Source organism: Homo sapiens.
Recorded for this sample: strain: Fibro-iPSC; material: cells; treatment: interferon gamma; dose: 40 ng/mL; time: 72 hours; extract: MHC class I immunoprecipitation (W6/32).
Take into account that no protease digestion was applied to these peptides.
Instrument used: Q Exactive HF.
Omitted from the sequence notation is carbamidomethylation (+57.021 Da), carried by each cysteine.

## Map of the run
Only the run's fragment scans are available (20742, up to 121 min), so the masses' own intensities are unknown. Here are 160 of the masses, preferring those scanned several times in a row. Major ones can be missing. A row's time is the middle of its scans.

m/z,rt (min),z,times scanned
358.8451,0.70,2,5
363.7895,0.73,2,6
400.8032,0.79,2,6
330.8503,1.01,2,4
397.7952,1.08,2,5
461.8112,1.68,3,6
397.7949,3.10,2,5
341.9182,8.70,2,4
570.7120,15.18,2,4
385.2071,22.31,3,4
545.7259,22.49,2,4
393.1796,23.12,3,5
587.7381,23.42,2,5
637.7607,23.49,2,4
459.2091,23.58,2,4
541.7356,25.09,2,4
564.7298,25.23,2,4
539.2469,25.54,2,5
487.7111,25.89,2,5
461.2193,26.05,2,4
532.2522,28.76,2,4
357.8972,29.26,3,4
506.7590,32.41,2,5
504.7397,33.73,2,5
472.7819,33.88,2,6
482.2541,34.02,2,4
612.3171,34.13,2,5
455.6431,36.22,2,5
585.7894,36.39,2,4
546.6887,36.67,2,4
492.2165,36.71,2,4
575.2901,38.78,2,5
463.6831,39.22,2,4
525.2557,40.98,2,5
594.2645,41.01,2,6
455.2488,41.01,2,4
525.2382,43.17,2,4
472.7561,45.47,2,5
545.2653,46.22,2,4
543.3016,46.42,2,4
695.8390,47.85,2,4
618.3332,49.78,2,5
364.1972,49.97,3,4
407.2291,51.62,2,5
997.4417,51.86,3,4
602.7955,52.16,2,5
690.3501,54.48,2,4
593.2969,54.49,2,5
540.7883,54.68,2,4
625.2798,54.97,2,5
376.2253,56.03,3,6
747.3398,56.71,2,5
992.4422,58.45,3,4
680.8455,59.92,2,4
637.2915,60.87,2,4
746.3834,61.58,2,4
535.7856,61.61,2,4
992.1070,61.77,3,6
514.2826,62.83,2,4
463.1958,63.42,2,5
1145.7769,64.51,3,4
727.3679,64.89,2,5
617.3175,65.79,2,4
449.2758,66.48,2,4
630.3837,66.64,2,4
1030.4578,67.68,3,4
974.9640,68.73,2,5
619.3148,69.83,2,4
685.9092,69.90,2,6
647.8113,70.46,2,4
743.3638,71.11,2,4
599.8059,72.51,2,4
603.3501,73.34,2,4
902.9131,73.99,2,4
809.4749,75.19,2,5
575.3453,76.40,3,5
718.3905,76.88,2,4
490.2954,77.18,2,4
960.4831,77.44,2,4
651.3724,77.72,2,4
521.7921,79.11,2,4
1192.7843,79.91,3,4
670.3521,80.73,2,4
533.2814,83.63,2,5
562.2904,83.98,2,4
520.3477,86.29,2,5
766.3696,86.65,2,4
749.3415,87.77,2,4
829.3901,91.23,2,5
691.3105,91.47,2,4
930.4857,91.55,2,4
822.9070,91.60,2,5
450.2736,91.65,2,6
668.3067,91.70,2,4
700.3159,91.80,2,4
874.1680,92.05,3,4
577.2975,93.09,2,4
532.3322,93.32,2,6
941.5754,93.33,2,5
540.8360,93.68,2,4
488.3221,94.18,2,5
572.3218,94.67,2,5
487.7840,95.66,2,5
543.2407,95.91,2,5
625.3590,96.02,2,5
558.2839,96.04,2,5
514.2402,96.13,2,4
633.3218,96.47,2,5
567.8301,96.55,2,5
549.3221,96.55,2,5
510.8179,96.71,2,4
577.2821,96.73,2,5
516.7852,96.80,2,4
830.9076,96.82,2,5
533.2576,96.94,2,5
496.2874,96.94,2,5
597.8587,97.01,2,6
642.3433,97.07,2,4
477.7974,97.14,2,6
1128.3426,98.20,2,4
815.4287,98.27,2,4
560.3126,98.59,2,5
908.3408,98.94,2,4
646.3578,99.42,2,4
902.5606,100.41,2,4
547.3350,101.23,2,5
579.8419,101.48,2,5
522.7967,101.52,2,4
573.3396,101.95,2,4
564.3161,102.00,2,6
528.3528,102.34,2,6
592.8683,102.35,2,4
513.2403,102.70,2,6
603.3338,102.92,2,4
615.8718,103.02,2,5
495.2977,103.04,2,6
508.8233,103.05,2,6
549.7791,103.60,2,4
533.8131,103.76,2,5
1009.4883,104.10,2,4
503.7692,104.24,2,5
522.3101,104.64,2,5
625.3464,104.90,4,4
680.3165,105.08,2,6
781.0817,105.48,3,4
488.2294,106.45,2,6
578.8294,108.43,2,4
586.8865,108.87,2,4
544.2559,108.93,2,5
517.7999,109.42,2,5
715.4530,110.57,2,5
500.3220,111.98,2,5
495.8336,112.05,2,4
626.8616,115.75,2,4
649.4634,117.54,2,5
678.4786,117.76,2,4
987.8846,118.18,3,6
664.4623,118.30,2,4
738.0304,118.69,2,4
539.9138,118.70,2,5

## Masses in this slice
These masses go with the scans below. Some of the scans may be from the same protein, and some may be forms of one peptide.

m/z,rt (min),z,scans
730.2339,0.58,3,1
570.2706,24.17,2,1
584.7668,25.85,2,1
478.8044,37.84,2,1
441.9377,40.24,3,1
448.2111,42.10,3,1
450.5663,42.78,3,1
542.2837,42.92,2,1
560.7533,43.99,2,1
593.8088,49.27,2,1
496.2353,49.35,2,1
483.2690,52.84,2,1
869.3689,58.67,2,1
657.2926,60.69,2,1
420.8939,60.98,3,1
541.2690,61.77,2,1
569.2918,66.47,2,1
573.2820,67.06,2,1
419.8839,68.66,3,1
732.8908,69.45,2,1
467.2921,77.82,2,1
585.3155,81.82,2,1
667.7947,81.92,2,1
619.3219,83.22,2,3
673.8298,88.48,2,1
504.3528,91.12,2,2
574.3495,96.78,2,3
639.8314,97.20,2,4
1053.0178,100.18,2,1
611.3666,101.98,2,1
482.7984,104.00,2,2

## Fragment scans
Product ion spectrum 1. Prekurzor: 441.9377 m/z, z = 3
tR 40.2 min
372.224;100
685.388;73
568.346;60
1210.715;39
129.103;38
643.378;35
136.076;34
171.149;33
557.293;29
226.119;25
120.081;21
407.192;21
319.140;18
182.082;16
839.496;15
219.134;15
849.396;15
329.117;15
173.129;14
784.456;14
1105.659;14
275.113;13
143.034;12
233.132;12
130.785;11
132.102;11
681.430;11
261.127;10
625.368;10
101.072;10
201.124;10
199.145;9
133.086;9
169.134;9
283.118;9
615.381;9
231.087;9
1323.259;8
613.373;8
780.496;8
Sequences that fit:
- LSQSKVLPVPQK (prob. 0.99)
From: Beta-casein (CSN2, P02666, Bos taurus), a common contaminant
Explained peaks: {"372.224": "y3+", "568.346": "y5+", "1210.715": "y11+", "129.103": "y1-H2O+", "643.378": "b6+", "173.129": "a2+", "681.430": "y6+", "625.368": "b6-H2O+", "101.072": "immonium Q", "201.124": "b2+", "615.381": "a6+", "780.496": "y7+"}

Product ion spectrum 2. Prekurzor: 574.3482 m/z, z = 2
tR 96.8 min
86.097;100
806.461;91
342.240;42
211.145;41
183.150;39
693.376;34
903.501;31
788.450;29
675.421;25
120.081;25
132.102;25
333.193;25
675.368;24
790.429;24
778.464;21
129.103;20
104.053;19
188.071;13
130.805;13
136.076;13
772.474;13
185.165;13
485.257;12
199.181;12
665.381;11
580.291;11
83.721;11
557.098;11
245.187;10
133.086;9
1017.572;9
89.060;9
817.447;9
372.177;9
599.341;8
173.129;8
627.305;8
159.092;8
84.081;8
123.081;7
Sequences that fit:
- MPLHTIIPLL (prob. 0.99)
From: WD repeat-containing protein 43 (WDR43, Q15061)
Explained peaks: {"86.097": "immonium L/I", "806.461": "b7+", "342.240": "y3+", "211.145": "PL internal", "183.150": "PL-CO internal", "693.376": "b6+", "788.450": "b7-H2O+", "675.421": "PLHTII internal", "132.102": "y1+", "675.368": "b6-H2O+", "778.464": "a7+", "104.053": "immonium M", "665.381": "a6+", "580.291": "b5+", "245.187": "y2+"}

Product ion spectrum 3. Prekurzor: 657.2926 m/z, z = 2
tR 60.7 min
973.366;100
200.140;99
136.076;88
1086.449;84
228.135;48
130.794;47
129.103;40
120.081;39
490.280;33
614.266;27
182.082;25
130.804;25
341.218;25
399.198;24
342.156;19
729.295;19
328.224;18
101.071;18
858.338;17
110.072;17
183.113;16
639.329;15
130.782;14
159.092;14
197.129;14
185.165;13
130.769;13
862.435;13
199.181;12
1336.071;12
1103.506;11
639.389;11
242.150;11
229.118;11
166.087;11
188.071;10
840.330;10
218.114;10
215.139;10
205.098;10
Sequences that fit:
- NLIDEDGTNHW (prob. 0.99)
From: Ran-binding protein 6 (RANBP6, O60518)
Explained peaks: {"973.366": "y8+", "200.140": "a2+", "1086.449": "y9+", "228.135": "b2+", "614.266": "y5+", "341.218": "b3+", "342.156": "y2+", "729.295": "y6+", "858.338": "y7+", "110.072": "immonium H", "159.092": "immonium W", "229.118": "ID internal", "840.330": "y7-H2O+", "205.098": "y1+"}

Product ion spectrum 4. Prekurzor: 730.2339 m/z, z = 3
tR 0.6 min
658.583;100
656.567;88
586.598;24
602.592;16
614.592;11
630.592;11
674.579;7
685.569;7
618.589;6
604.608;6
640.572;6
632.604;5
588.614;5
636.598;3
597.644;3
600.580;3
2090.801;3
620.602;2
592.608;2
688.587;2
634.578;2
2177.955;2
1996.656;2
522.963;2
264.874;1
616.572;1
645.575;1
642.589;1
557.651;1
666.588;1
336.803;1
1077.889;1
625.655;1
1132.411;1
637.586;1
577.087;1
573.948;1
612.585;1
Sequences that fit: no peptide assigned

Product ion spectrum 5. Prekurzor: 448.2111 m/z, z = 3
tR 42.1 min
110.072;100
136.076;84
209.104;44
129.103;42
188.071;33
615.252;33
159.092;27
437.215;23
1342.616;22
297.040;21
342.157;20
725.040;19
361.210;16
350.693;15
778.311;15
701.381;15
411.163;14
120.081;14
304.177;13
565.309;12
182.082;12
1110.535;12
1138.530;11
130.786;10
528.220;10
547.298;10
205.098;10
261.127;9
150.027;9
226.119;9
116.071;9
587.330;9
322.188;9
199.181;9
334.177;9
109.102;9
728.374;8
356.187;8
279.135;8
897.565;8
Sequences that fit:
- HALDKYSGEHW (prob. 0.99)
From: Cartilage-associated protein (CRTAP, O75718)
Explained peaks: {"110.072": "immonium H", "136.076": "immonium Y", "209.104": "b2+", "615.252": "y5+", "159.092": "immonium W", "437.215": "b4+", "1342.616": "p+", "342.157": "y2+", "778.311": "y6+", "411.163": "SGEH internal", "304.177": "b3-H2O+", "565.309": "b5+", "1110.535": "a10+", "1138.530": "b10+", "528.220": "y4+", "547.298": "b5-H2O+", "205.098": "y1+", "322.188": "b3+", "728.374": "b6+"}

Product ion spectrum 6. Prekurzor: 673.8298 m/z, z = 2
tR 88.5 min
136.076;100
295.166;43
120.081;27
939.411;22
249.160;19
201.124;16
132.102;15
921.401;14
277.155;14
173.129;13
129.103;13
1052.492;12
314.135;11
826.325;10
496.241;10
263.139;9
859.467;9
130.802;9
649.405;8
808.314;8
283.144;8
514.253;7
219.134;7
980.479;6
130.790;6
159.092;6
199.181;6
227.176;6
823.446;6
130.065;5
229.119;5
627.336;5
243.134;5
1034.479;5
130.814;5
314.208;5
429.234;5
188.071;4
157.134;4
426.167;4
Sequences that fit:
- FYDPDTSIIYL (prob. 0.99)
From: Coronin-1C (CORO1C, Q9ULV4)
Explained peaks: {"136.076": "immonium Y", "295.166": "y2+", "120.081": "immonium F", "939.411": "b8+", "201.124": "SI internal", "132.102": "y1+", "921.401": "b8-H2O+", "277.155": "y2-H2O+", "173.129": "SI-CO internal", "1052.492": "b9+", "314.135": "PDT internal", "826.325": "b7+", "808.314": "b7-H2O+", "283.144": "a2+", "514.253": "PDTSI internal", "199.181": "II-CO internal", "227.176": "II internal", "627.336": "PDTSII internal", "1034.479": "b9-H2O+", "314.208": "SII internal", "426.167": "b3+"}

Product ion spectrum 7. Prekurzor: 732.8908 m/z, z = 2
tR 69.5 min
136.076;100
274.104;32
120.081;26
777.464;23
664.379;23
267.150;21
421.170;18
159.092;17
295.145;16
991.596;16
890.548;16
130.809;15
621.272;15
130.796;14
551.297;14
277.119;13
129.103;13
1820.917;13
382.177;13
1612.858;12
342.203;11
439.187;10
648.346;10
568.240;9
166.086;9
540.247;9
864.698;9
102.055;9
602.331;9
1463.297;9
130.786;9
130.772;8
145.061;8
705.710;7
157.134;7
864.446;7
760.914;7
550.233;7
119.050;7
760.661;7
Sequences that fit:
- ATDDATLLIVNRY (prob. 0.90)
From: E3 ubiquitin-protein ligase BRE1B (RNF40, O75150)
Explained peaks: {"136.076": "immonium Y", "777.464": "y6+", "664.379": "y5+", "991.596": "y8+", "890.548": "y7+", "551.297": "y4+"}

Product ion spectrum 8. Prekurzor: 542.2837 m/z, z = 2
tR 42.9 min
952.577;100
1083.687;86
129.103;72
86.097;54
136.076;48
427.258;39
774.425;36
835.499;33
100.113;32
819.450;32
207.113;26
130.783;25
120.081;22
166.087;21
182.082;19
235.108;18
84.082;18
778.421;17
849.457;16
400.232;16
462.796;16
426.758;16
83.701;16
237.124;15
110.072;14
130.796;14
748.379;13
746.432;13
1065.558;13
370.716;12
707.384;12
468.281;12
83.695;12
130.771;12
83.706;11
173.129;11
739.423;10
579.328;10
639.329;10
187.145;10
Sequences that fit:
- YAAAQLRQY (prob. 0.99)
From: Pre-mRNA-splicing factor SYF2 (SYF2, O95926)
Explained peaks: {"86.097": "immonium L/I", "136.076": "immonium Y", "774.425": "b7+", "207.113": "a2+", "182.082": "y1+", "235.108": "b2+", "778.421": "y6+", "849.457": "y7+", "746.432": "a7+", "707.384": "y5+", "579.328": "y4+"}

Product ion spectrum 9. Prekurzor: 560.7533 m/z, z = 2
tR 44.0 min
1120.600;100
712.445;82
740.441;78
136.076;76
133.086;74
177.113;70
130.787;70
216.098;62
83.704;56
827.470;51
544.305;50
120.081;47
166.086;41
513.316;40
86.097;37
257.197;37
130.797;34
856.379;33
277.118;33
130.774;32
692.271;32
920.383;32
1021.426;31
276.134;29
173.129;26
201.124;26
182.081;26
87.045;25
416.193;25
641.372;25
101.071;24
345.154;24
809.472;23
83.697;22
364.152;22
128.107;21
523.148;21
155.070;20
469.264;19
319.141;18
Sequences that fit:
- VTDLEM[+15.9949]PHY (prob. 0.99)
From: Receptor-type tyrosine-protein phosphatase zeta (PTPRZ1, P23471)
Explained peaks: {"136.076": "immonium Y", "86.097": "immonium L/I", "856.379": "y7-CH4SO+", "692.271": "y5+", "920.383": "y7+", "1021.426": "y8+", "173.129": "a2+", "201.124": "b2+", "182.081": "y1+", "416.193": "y3+", "319.141": "y2+"}

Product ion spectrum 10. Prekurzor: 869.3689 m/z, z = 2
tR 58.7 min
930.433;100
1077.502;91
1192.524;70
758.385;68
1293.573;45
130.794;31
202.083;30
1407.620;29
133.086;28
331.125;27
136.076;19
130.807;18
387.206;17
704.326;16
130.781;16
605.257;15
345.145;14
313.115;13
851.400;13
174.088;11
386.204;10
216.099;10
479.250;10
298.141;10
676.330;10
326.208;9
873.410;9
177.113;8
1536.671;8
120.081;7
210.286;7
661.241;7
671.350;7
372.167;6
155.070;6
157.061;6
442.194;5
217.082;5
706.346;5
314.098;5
Sequences that fit:
- NSENTDFGDSGRLYY (prob. 0.99)
From: Zinc finger protein 462 (ZNF462, Q96JM2)
Explained peaks: {"930.433": "y8+", "1077.502": "y9+", "1192.524": "y10+", "758.385": "y6+", "1293.573": "y11+", "202.083": "b2+", "1407.620": "y12+", "331.125": "b3+", "136.076": "immonium Y", "345.145": "y2+", "313.115": "b3-H2O+", "174.088": "a2+", "216.099": "NT internal", "873.410": "y7+", "1536.671": "y13+", "120.081": "immonium F", "661.241": "b6+", "671.350": "y5+", "217.082": "SE internal", "314.098": "b3-NH3+"}

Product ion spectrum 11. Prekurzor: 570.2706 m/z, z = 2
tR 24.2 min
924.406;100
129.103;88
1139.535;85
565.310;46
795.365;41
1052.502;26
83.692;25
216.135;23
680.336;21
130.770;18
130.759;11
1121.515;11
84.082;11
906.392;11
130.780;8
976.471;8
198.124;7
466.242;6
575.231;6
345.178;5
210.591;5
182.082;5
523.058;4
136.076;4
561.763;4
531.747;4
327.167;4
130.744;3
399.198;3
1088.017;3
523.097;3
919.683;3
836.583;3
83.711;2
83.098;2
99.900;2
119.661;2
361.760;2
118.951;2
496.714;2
Sequences that fit:
- SKEDDVRQY (prob. 0.99)
From: Small ribosomal subunit protein eS6 (RPS6, P62753)
Explained peaks: {"924.406": "y7+", "1139.535": "p+", "565.310": "y4+", "795.365": "y6+", "1052.502": "y8+", "216.135": "b2+", "680.336": "y5+", "84.082": "immonium K-NH3", "906.392": "y7-H2O+", "198.124": "b2-H2O+", "466.242": "y3+", "575.231": "b5+", "345.178": "b3+", "182.082": "y1+", "136.076": "immonium Y", "561.763": "p-NH3++", "327.167": "b3-H2O+"}

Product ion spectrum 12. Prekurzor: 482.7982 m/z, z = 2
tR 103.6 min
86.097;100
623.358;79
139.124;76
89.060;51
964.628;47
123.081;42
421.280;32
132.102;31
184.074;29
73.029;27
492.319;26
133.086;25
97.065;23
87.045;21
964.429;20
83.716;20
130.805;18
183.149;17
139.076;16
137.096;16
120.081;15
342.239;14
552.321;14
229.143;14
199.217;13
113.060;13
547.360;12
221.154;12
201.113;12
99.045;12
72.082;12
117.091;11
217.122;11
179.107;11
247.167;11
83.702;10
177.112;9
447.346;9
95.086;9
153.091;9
Sequences that fit:
- MPPLLAPLL (prob. 0.90)
From: Neurogenic locus notch homolog protein 1 (NOTCH1, P46531)
Explained peaks: {"86.097": "immonium L/I", "623.358": "b6+", "421.280": "PPLL internal", "132.102": "y1+", "492.319": "PPLLA internal", "342.239": "y3+", "552.321": "b5+"}

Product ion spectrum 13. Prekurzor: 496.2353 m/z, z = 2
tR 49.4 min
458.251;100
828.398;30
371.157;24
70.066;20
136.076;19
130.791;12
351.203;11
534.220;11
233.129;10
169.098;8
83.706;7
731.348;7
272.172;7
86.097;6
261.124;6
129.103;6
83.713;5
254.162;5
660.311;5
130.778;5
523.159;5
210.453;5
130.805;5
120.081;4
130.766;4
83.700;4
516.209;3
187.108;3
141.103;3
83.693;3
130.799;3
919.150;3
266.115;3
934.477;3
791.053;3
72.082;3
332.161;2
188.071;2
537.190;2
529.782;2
Sequences that fit:
- YPASDPRW (prob. 0.99)
From: Nuclear pore complex protein Nup133 (NUP133, Q8WUM0)
Explained peaks: {"458.251": "y3+", "828.398": "y7+", "371.157": "PASD internal", "70.066": "immonium P", "136.076": "immonium Y", "534.220": "b5+", "233.129": "a2+", "169.098": "PA internal", "731.348": "y6+", "261.124": "b2+", "254.162": "PR internal", "660.311": "y5+", "516.209": "b5-H2O+", "141.103": "PA-CO internal", "332.161": "b3+"}

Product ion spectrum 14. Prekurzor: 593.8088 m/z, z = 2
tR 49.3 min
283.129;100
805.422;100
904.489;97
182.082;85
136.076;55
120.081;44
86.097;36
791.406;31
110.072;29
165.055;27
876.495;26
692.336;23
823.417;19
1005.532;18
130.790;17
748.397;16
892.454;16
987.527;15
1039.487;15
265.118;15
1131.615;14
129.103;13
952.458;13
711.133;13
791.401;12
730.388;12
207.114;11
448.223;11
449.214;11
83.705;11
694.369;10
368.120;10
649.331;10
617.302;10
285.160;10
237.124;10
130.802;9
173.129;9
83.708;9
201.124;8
Sequences that fit:
- IPVHDSVGVTY (prob. 0.99)
From: Receptor-type tyrosine-protein phosphatase zeta (PTPRZ1, P23471)
Explained peaks: {"283.129": "y2+", "805.422": "b8+", "904.489": "b9+", "182.082": "y1+", "136.076": "immonium Y", "86.097": "immonium L/I", "110.072": "immonium H", "876.495": "a9+", "1005.532": "b10+", "748.397": "b7+", "987.527": "b10-H2O+", "265.118": "y2-H2O+", "730.388": "b7-H2O+", "449.214": "PVHD internal", "649.331": "b6+", "173.129": "VT-CO internal", "201.124": "VT internal"}

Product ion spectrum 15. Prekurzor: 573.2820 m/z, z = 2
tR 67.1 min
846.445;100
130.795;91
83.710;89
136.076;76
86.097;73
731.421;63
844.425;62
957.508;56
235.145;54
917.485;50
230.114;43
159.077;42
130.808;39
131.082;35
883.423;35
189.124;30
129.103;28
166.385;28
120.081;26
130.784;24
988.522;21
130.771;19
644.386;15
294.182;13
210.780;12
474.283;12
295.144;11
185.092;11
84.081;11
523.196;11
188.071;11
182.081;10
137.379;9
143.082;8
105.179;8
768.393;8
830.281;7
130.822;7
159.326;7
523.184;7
Sequences that fit:
- VYDTMIEKF (prob. 0.90)
From: Receptor-type tyrosine-protein phosphatase zeta (PTPRZ1, P23471)
Explained peaks: {"136.076": "immonium Y", "86.097": "immonium L/I", "235.145": "a2+", "883.423": "y7+", "120.081": "immonium F", "294.182": "y2+", "84.081": "immonium K-NH3", "768.393": "y6+"}
Likely co-fragmented peptide: SAAADSAVRLW (2+), giving b2+ 159.077, b3+ 230.114, y3+ 474.283, y5+ 644.386, y6+ 731.421, y7+ 846.445, y8+ 917.485, y9+ 988.522

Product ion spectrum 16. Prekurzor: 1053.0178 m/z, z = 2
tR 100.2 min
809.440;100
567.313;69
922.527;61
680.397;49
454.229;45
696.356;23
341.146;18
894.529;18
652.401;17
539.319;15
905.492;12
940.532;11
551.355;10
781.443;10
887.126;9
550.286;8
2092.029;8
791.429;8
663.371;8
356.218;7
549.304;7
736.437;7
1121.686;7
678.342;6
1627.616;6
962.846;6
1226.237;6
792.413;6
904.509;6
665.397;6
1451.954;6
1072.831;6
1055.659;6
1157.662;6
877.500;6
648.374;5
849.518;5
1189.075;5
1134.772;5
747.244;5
Sequences that fit: unidentified

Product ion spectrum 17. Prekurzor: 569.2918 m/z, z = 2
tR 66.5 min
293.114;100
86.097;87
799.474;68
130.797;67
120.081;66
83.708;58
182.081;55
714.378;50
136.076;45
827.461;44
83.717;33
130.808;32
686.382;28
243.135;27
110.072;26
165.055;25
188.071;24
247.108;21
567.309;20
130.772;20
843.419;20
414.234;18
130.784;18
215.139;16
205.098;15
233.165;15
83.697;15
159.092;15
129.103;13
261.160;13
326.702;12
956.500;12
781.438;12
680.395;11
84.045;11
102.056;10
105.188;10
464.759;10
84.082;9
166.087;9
Sequences that fit:
- HKAMVFLEY (prob. 0.99)
From: Fatty acyl-CoA reductase 1 (FAR1, Q8WVX9)
Explained peaks: {"293.114": "y2-H2O+", "86.097": "immonium L/I", "120.081": "immonium F", "182.081": "y1+", "714.378": "b6+", "136.076": "immonium Y", "827.461": "b7+", "686.382": "a6+", "243.135": "LE internal", "110.072": "immonium H", "567.309": "b5+", "414.234": "b7++", "215.139": "LE-CO internal", "233.165": "FL-CO internal", "261.160": "FL internal", "956.500": "b8+", "84.045": "immonium E-H2O", "102.056": "immonium E", "84.082": "immonium K-NH3"}

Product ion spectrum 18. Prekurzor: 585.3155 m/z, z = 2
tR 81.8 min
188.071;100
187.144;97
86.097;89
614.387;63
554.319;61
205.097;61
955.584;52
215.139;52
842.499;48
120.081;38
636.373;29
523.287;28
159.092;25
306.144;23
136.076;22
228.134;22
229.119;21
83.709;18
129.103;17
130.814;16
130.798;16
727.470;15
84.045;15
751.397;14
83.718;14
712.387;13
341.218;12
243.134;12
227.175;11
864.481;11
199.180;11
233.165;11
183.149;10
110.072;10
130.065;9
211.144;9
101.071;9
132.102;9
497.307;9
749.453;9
Sequences that fit:
- LPPSQILDTW (prob. 0.95)
From: Unhealthy ribosome biogenesis protein 2 homolog (URB2, Q14146)
Explained peaks: {"86.097": "immonium L/I", "205.097": "y1+", "636.373": "b6+", "523.287": "b5+", "159.092": "immonium W", "306.144": "y2+", "84.045": "immonium Q-NH3", "864.481": "b8+", "183.149": "a2+", "211.144": "b2+", "101.071": "immonium Q", "749.453": "b7+"}

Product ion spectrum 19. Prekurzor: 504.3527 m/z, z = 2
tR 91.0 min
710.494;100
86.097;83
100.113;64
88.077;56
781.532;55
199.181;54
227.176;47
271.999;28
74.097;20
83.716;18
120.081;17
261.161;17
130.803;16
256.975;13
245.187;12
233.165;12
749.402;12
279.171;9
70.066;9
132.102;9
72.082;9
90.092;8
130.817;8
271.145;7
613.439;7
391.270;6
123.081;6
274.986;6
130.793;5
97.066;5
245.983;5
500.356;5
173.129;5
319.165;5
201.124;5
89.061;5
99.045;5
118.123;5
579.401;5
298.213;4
Sequences that fit:
- LLAPIRVLL (prob. 0.95)
From: Lysophospholipid acyltransferase LPCAT4 (LPCAT4, Q643R3)
Explained peaks: {"710.494": "y6+", "86.097": "immonium L/I", "781.532": "y7+", "199.181": "a2+", "227.176": "b2+", "245.187": "y2+", "70.066": "immonium P", "132.102": "y1+", "72.082": "immonium V", "613.439": "y5+", "391.270": "y7++", "500.356": "y4+", "579.401": "PIRVL internal", "298.213": "b3+"}

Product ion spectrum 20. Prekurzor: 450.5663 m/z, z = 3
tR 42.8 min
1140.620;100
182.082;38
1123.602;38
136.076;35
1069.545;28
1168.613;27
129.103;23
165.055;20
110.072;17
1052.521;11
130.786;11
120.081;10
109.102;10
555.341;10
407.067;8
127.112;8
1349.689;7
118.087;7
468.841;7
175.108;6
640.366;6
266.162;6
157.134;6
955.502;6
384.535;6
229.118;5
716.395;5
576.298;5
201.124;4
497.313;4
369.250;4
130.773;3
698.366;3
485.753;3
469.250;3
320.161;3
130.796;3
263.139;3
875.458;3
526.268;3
Sequences that fit:
- HKLGFDKENVY (prob. 0.98)
From: SWI/SNF-related matrix-associated actin-dependent regulator of chromatin subfamily A member 5 (SMARCA5, O60264)
Explained peaks: {"1140.620": "a10+", "182.082": "y1+", "136.076": "immonium Y", "1069.545": "b9+", "1168.613": "b10+", "110.072": "immonium H", "1052.521": "b9-NH3+", "120.081": "immonium F", "1349.689": "p+", "266.162": "b2+", "955.502": "b8+", "576.298": "b10-NH3++", "698.366": "b6+", "469.250": "b8-H2O++", "263.139": "y2-H2O+", "526.268": "b9-H2O++"}

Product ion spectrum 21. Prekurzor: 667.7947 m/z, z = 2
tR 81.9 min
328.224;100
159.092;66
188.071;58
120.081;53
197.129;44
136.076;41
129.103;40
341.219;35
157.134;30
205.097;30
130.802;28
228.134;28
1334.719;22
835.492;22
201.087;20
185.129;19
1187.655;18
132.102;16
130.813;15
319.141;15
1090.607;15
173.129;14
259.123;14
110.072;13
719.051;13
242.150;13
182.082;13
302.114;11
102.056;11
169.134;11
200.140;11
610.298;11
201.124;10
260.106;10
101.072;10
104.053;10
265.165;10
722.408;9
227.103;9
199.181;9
Sequences that fit:
- EAIQWMQENW (prob. 0.90)
From: Very long chain fatty acid elongase 6 (ELOVL6, Q9H5J4)
Explained peaks: {"159.092": "immonium W", "205.097": "y1+", "201.087": "b2+", "319.141": "y2+", "302.114": "y2-NH3+", "102.056": "a1+", "610.298": "b5-H2O+", "101.072": "immonium Q", "104.053": "immonium M"}

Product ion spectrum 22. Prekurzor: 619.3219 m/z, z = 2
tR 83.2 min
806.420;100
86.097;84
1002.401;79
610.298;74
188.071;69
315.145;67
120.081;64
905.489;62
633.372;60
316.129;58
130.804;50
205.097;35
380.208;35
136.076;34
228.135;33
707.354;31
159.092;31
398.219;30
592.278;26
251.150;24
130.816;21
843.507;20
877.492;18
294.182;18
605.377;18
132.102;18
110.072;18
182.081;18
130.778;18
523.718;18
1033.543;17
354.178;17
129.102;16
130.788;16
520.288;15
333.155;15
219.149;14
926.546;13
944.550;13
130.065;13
Sequences that fit:
- HLFPDPVVQW (prob. 0.99)
From: Transmembrane protein 177 (TMEM177, Q53S58)
Explained peaks: {"806.420": "b7+", "86.097": "immonium L/I", "610.298": "b5+", "315.145": "y2-H2O+", "120.081": "immonium F", "905.489": "b8+", "316.129": "y2-NH3+", "205.097": "y1+", "380.208": "b3-H2O+", "228.135": "VQ internal", "707.354": "b6+", "159.092": "immonium W", "398.219": "b3+", "251.150": "b2+", "877.492": "a8+", "110.072": "immonium H", "1033.543": "b9+", "354.178": "b6++", "333.155": "y2+"}

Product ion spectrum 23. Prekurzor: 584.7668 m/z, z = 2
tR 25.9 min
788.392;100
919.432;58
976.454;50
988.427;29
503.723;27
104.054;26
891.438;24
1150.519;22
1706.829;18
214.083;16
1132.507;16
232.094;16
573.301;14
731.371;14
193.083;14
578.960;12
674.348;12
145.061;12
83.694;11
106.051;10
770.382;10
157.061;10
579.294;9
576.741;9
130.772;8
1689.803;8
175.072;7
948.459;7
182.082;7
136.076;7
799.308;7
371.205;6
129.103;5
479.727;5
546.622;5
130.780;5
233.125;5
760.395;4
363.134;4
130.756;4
Sequences that fit:
- RLSSETGGMGSS (prob. 0.99)
From: Poly(rC)-binding protein 2 (PCBP2, Q15366)
Explained peaks: {"788.392": "b8+", "919.432": "b9+", "976.454": "b10+", "104.054": "immonium M", "891.438": "a9+", "232.094": "y3-H2O+", "573.301": "b5+", "731.371": "b7+", "193.083": "y2+", "674.348": "b6+", "145.061": "GS internal", "106.051": "y1+", "770.382": "b8-H2O+", "175.072": "y2-H2O+", "948.459": "a10+", "479.727": "b10-H2O++", "760.395": "a8+", "363.134": "y4-H2O+"}

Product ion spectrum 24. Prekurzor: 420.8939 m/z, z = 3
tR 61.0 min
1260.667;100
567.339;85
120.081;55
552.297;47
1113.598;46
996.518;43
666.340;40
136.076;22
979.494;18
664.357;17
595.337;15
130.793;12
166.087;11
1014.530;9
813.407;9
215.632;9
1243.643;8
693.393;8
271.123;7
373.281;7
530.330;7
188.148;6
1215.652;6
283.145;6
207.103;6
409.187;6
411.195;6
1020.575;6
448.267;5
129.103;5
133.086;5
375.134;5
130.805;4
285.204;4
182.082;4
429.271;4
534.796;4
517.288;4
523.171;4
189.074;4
Sequences that fit:
- RKYFNMRVF (prob. 0.99)
From: Monocarboxylate transporter 8 (SLC16A2, P36021)
Explained peaks: {"1260.667": "p+", "567.339": "a4+", "120.081": "immonium F", "552.297": "y4+", "996.518": "b7+", "666.340": "y5+", "136.076": "immonium Y", "979.494": "b7-NH3+", "595.337": "b4+", "166.087": "y1+", "813.407": "y6+", "215.632": "b3-H2O++", "448.267": "b3+", "285.204": "b2+"}

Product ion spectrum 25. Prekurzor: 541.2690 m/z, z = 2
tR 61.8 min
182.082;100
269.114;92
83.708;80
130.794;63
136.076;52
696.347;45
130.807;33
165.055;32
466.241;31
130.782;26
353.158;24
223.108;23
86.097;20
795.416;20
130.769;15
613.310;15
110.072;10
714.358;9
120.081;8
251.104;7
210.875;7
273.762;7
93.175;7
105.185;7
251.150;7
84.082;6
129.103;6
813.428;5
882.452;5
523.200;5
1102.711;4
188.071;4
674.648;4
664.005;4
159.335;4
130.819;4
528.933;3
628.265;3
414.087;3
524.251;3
Sequences that fit:
- SQHIFTVSY (prob. 0.99)
From: Receptor-type tyrosine-protein phosphatase zeta (PTPRZ1, P23471)
Explained peaks: {"182.082": "y1+", "269.114": "y2+", "136.076": "immonium Y", "696.347": "b6-H2O+", "466.241": "b4+", "353.158": "b3+", "86.097": "immonium L/I", "795.416": "b7-H2O+", "613.310": "b5+", "110.072": "immonium H", "714.358": "b6+", "120.081": "immonium F", "251.104": "y2-H2O+", "251.150": "HI internal", "813.428": "b7+", "882.452": "b8-H2O+"}

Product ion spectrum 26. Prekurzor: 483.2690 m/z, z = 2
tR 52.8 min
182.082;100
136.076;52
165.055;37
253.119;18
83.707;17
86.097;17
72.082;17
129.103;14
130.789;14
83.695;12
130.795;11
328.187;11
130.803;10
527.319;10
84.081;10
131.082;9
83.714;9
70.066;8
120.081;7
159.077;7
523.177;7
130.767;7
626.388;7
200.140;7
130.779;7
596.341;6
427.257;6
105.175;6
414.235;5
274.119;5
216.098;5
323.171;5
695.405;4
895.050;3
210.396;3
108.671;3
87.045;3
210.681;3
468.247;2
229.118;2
Sequences that fit:
- AKVDLVSAY (prob. 0.99)
From: Nuclear nucleic acid-binding protein C1D (C1D, Q13901)
Explained peaks: {"182.082": "y1+", "136.076": "immonium Y", "253.119": "y2+", "86.097": "immonium L/I", "72.082": "immonium V", "328.187": "VDL internal", "527.319": "b5+", "84.081": "immonium K-NH3", "131.082": "SA-CO internal", "159.077": "SA internal", "626.388": "b6+", "200.140": "b2+", "427.257": "VDLV internal", "414.235": "b4+", "695.405": "b7-H2O+", "229.118": "DL internal"}

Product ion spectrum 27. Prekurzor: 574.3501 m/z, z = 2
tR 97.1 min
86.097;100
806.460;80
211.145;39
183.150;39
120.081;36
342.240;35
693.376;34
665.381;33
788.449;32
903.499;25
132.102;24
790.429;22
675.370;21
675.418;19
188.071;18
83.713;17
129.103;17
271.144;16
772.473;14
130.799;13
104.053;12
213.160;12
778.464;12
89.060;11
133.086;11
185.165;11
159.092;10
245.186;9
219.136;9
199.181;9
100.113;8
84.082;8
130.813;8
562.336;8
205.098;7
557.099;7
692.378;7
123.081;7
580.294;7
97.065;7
Same precursor as scan 2 and at about the same time. Shared peaks include that scan's b5+, b6+, b7+, y1+, y2+ and y3+.
Sequences that fit:
- MPLHTIIPLL (prob. 0.99)
From: WD repeat-containing protein 43 (WDR43, Q15061)
Explained peaks: {"86.097": "immonium L/I", "806.460": "b7+", "211.145": "PL internal", "183.150": "PL-CO internal", "342.240": "y3+", "693.376": "b6+", "665.381": "a6+", "788.449": "b7-H2O+", "132.102": "y1+", "675.370": "b6-H2O+", "675.418": "PLHTII internal", "104.053": "immonium M", "778.464": "a7+", "245.186": "y2+", "562.336": "PLHTI internal", "580.294": "b5+"}

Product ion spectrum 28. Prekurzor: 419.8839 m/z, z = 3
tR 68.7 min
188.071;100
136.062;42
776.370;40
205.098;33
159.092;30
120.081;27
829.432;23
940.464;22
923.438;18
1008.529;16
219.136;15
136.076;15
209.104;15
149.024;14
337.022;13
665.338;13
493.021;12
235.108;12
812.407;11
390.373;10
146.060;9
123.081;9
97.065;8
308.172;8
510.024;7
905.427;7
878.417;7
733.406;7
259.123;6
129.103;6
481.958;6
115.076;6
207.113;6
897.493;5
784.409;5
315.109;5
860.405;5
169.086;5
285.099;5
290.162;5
Sequences that fit:
- HAVKNDFQIW (prob. 0.99)
From: Ubiquitin-associated domain-containing protein 2 (UBAC2, Q8NBM4)
Explained peaks: {"205.098": "y1+", "159.092": "immonium W", "120.081": "immonium F", "940.464": "b8+", "923.438": "b8-NH3+", "209.104": "b2+", "665.338": "b6+", "812.407": "b7+", "308.172": "b3+", "784.409": "a7+", "290.162": "b3-H2O+"}

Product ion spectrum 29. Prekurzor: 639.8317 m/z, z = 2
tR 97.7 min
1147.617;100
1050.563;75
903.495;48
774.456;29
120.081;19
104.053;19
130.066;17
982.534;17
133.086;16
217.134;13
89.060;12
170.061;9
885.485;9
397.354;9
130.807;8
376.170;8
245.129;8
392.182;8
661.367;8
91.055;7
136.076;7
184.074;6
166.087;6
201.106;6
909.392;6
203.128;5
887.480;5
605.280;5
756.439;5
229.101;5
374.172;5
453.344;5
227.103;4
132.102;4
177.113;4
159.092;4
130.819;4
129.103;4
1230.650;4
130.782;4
Sequences that fit:
- MPFEIRLPEF (prob. 0.99)
From: TATA box-binding protein-like 1 (TBPL1, P62380)
Explained peaks: {"1147.617": "y9+", "1050.563": "y8+", "903.495": "y7+", "774.456": "y6+", "120.081": "immonium F", "104.053": "immonium M", "217.134": "PF-CO internal", "885.485": "y7-H2O+", "376.170": "b3+", "245.129": "PF internal", "392.182": "y3+", "661.367": "y5+", "166.087": "y1+", "201.106": "a2+", "887.480": "b7+", "756.439": "y6-H2O+", "229.101": "b2+", "374.172": "y3-H2O+", "227.103": "PE internal"}

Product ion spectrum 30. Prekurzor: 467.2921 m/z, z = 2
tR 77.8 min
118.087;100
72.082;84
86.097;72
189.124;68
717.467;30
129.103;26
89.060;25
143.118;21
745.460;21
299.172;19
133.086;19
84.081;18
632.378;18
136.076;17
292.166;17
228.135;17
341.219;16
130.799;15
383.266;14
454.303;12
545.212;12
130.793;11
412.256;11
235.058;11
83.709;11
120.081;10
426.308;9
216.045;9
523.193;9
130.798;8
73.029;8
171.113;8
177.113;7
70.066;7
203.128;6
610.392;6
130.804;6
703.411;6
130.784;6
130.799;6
Sequences that fit:
- YKLLGGLAV (prob. 0.90)
- KLVAYGIAV (prob. 0.05)
From: Small ribosomal subunit protein uS3 (RPS3, P23396)
Explained peaks, taking the likeliest candidate: {"118.087": "y1+", "72.082": "immonium V", "86.097": "immonium L/I", "189.124": "y2+", "717.467": "a7+", "745.460": "b7+", "299.172": "GGLA internal", "84.081": "immonium K-NH3", "632.378": "b6+", "136.076": "immonium Y", "292.166": "b2+", "228.135": "LGG internal", "341.219": "y4-H2O+", "171.113": "y2-H2O+"}

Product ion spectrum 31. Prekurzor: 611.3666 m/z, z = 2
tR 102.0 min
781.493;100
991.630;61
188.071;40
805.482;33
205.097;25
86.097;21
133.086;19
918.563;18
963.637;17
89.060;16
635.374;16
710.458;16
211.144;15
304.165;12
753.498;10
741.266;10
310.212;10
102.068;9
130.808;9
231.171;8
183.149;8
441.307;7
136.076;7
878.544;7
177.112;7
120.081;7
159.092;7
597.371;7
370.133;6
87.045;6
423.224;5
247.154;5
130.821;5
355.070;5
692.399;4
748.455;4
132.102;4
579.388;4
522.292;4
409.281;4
Sequences that fit:
- IPEPVVIGIVW (prob. 0.99)
From: eIF5-mimic protein 2 (BZW1, Q7L1Q6)
Explained peaks: {"805.482": "b8+", "205.097": "y1+", "86.097": "immonium L/I", "918.563": "b9+", "635.374": "b6+", "211.144": "b2+", "304.165": "y2+", "183.149": "a2+", "159.092": "immonium W", "423.224": "PEPV internal", "748.455": "b7+", "579.388": "PVVIGI internal", "522.292": "PEPVV internal", "409.281": "PVVI internal"}

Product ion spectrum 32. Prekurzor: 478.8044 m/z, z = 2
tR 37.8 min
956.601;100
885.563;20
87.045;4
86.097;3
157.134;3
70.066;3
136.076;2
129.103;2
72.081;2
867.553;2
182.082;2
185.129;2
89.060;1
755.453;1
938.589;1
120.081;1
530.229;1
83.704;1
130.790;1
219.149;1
Sequences that fit: unassigned

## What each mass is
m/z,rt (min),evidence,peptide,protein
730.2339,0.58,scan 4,unknown,-
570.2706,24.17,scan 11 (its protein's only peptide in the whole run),SKEDDVRQY,RPS6 (rests on one peptide)
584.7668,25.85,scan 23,RLSSETGGMGSS,PCBP2
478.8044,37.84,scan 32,unknown,-
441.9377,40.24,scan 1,LSQSKVLPVPQK,"CSN2 of Bos taurus, a contaminant"
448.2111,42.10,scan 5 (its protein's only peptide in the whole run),HALDKYSGEHW,CRTAP (rests on one peptide)
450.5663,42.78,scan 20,HKLGFDKENVY,SMARCA5
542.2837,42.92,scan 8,YAAAQLRQY,SYF2
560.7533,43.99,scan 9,VTDLEM[+15.9949]PHY,PTPRZ1
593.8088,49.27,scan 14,IPVHDSVGVTY,PTPRZ1
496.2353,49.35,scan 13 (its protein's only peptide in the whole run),YPASDPRW,NUP133 (rests on one peptide)
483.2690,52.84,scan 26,AKVDLVSAY,C1D
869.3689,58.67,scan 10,NSENTDFGDSGRLYY,ZNF462
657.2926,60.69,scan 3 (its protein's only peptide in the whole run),NLIDEDGTNHW,RANBP6 (rests on one peptide)
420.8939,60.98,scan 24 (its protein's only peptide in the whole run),RKYFNMRVF,SLC16A2 (rests on one peptide)
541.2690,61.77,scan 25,SQHIFTVSY,PTPRZ1
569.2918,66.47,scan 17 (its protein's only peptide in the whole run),HKAMVFLEY,FAR1 (rests on one peptide)
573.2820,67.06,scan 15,VYDTMIEKF,PTPRZ1
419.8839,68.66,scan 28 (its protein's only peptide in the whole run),HAVKNDFQIW,UBAC2 (rests on one peptide)
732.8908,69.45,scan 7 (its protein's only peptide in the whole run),ATDDATLLIVNRY,RNF40 (rests on one peptide)
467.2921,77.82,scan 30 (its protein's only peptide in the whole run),YKLLGGLAV,RPS3 (rests on one peptide)
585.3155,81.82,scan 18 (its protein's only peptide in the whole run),LPPSQILDTW,URB2 (rests on one peptide)
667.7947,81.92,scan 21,EAIQWMQENW,ELOVL6
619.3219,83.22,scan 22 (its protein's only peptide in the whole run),HLFPDPVVQW,TMEM177 (rests on one peptide)
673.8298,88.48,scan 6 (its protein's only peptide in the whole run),FYDPDTSIIYL,CORO1C (rests on one peptide)
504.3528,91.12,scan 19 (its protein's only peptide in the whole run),LLAPIRVLL,LPCAT4 (rests on one peptide)
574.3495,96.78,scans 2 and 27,MPLHTIIPLL,WDR43
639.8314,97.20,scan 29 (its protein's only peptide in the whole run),MPFEIRLPEF,TBPL1 (rests on one peptide)
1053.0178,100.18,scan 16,unknown,-
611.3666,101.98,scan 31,IPEPVVIGIVW,BZW1
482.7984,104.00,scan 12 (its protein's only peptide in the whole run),MPPLLAPLL,NOTCH1 (rests on one peptide)

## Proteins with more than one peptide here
- Scans 9, 14, 15 and 25: 4 peptides of Receptor-type tyrosine-protein phosphatase zeta (PTPRZ1, P23471). These scans cover residues 338-346, 705-713, 936-944 and 948-958 of its 2315 residues.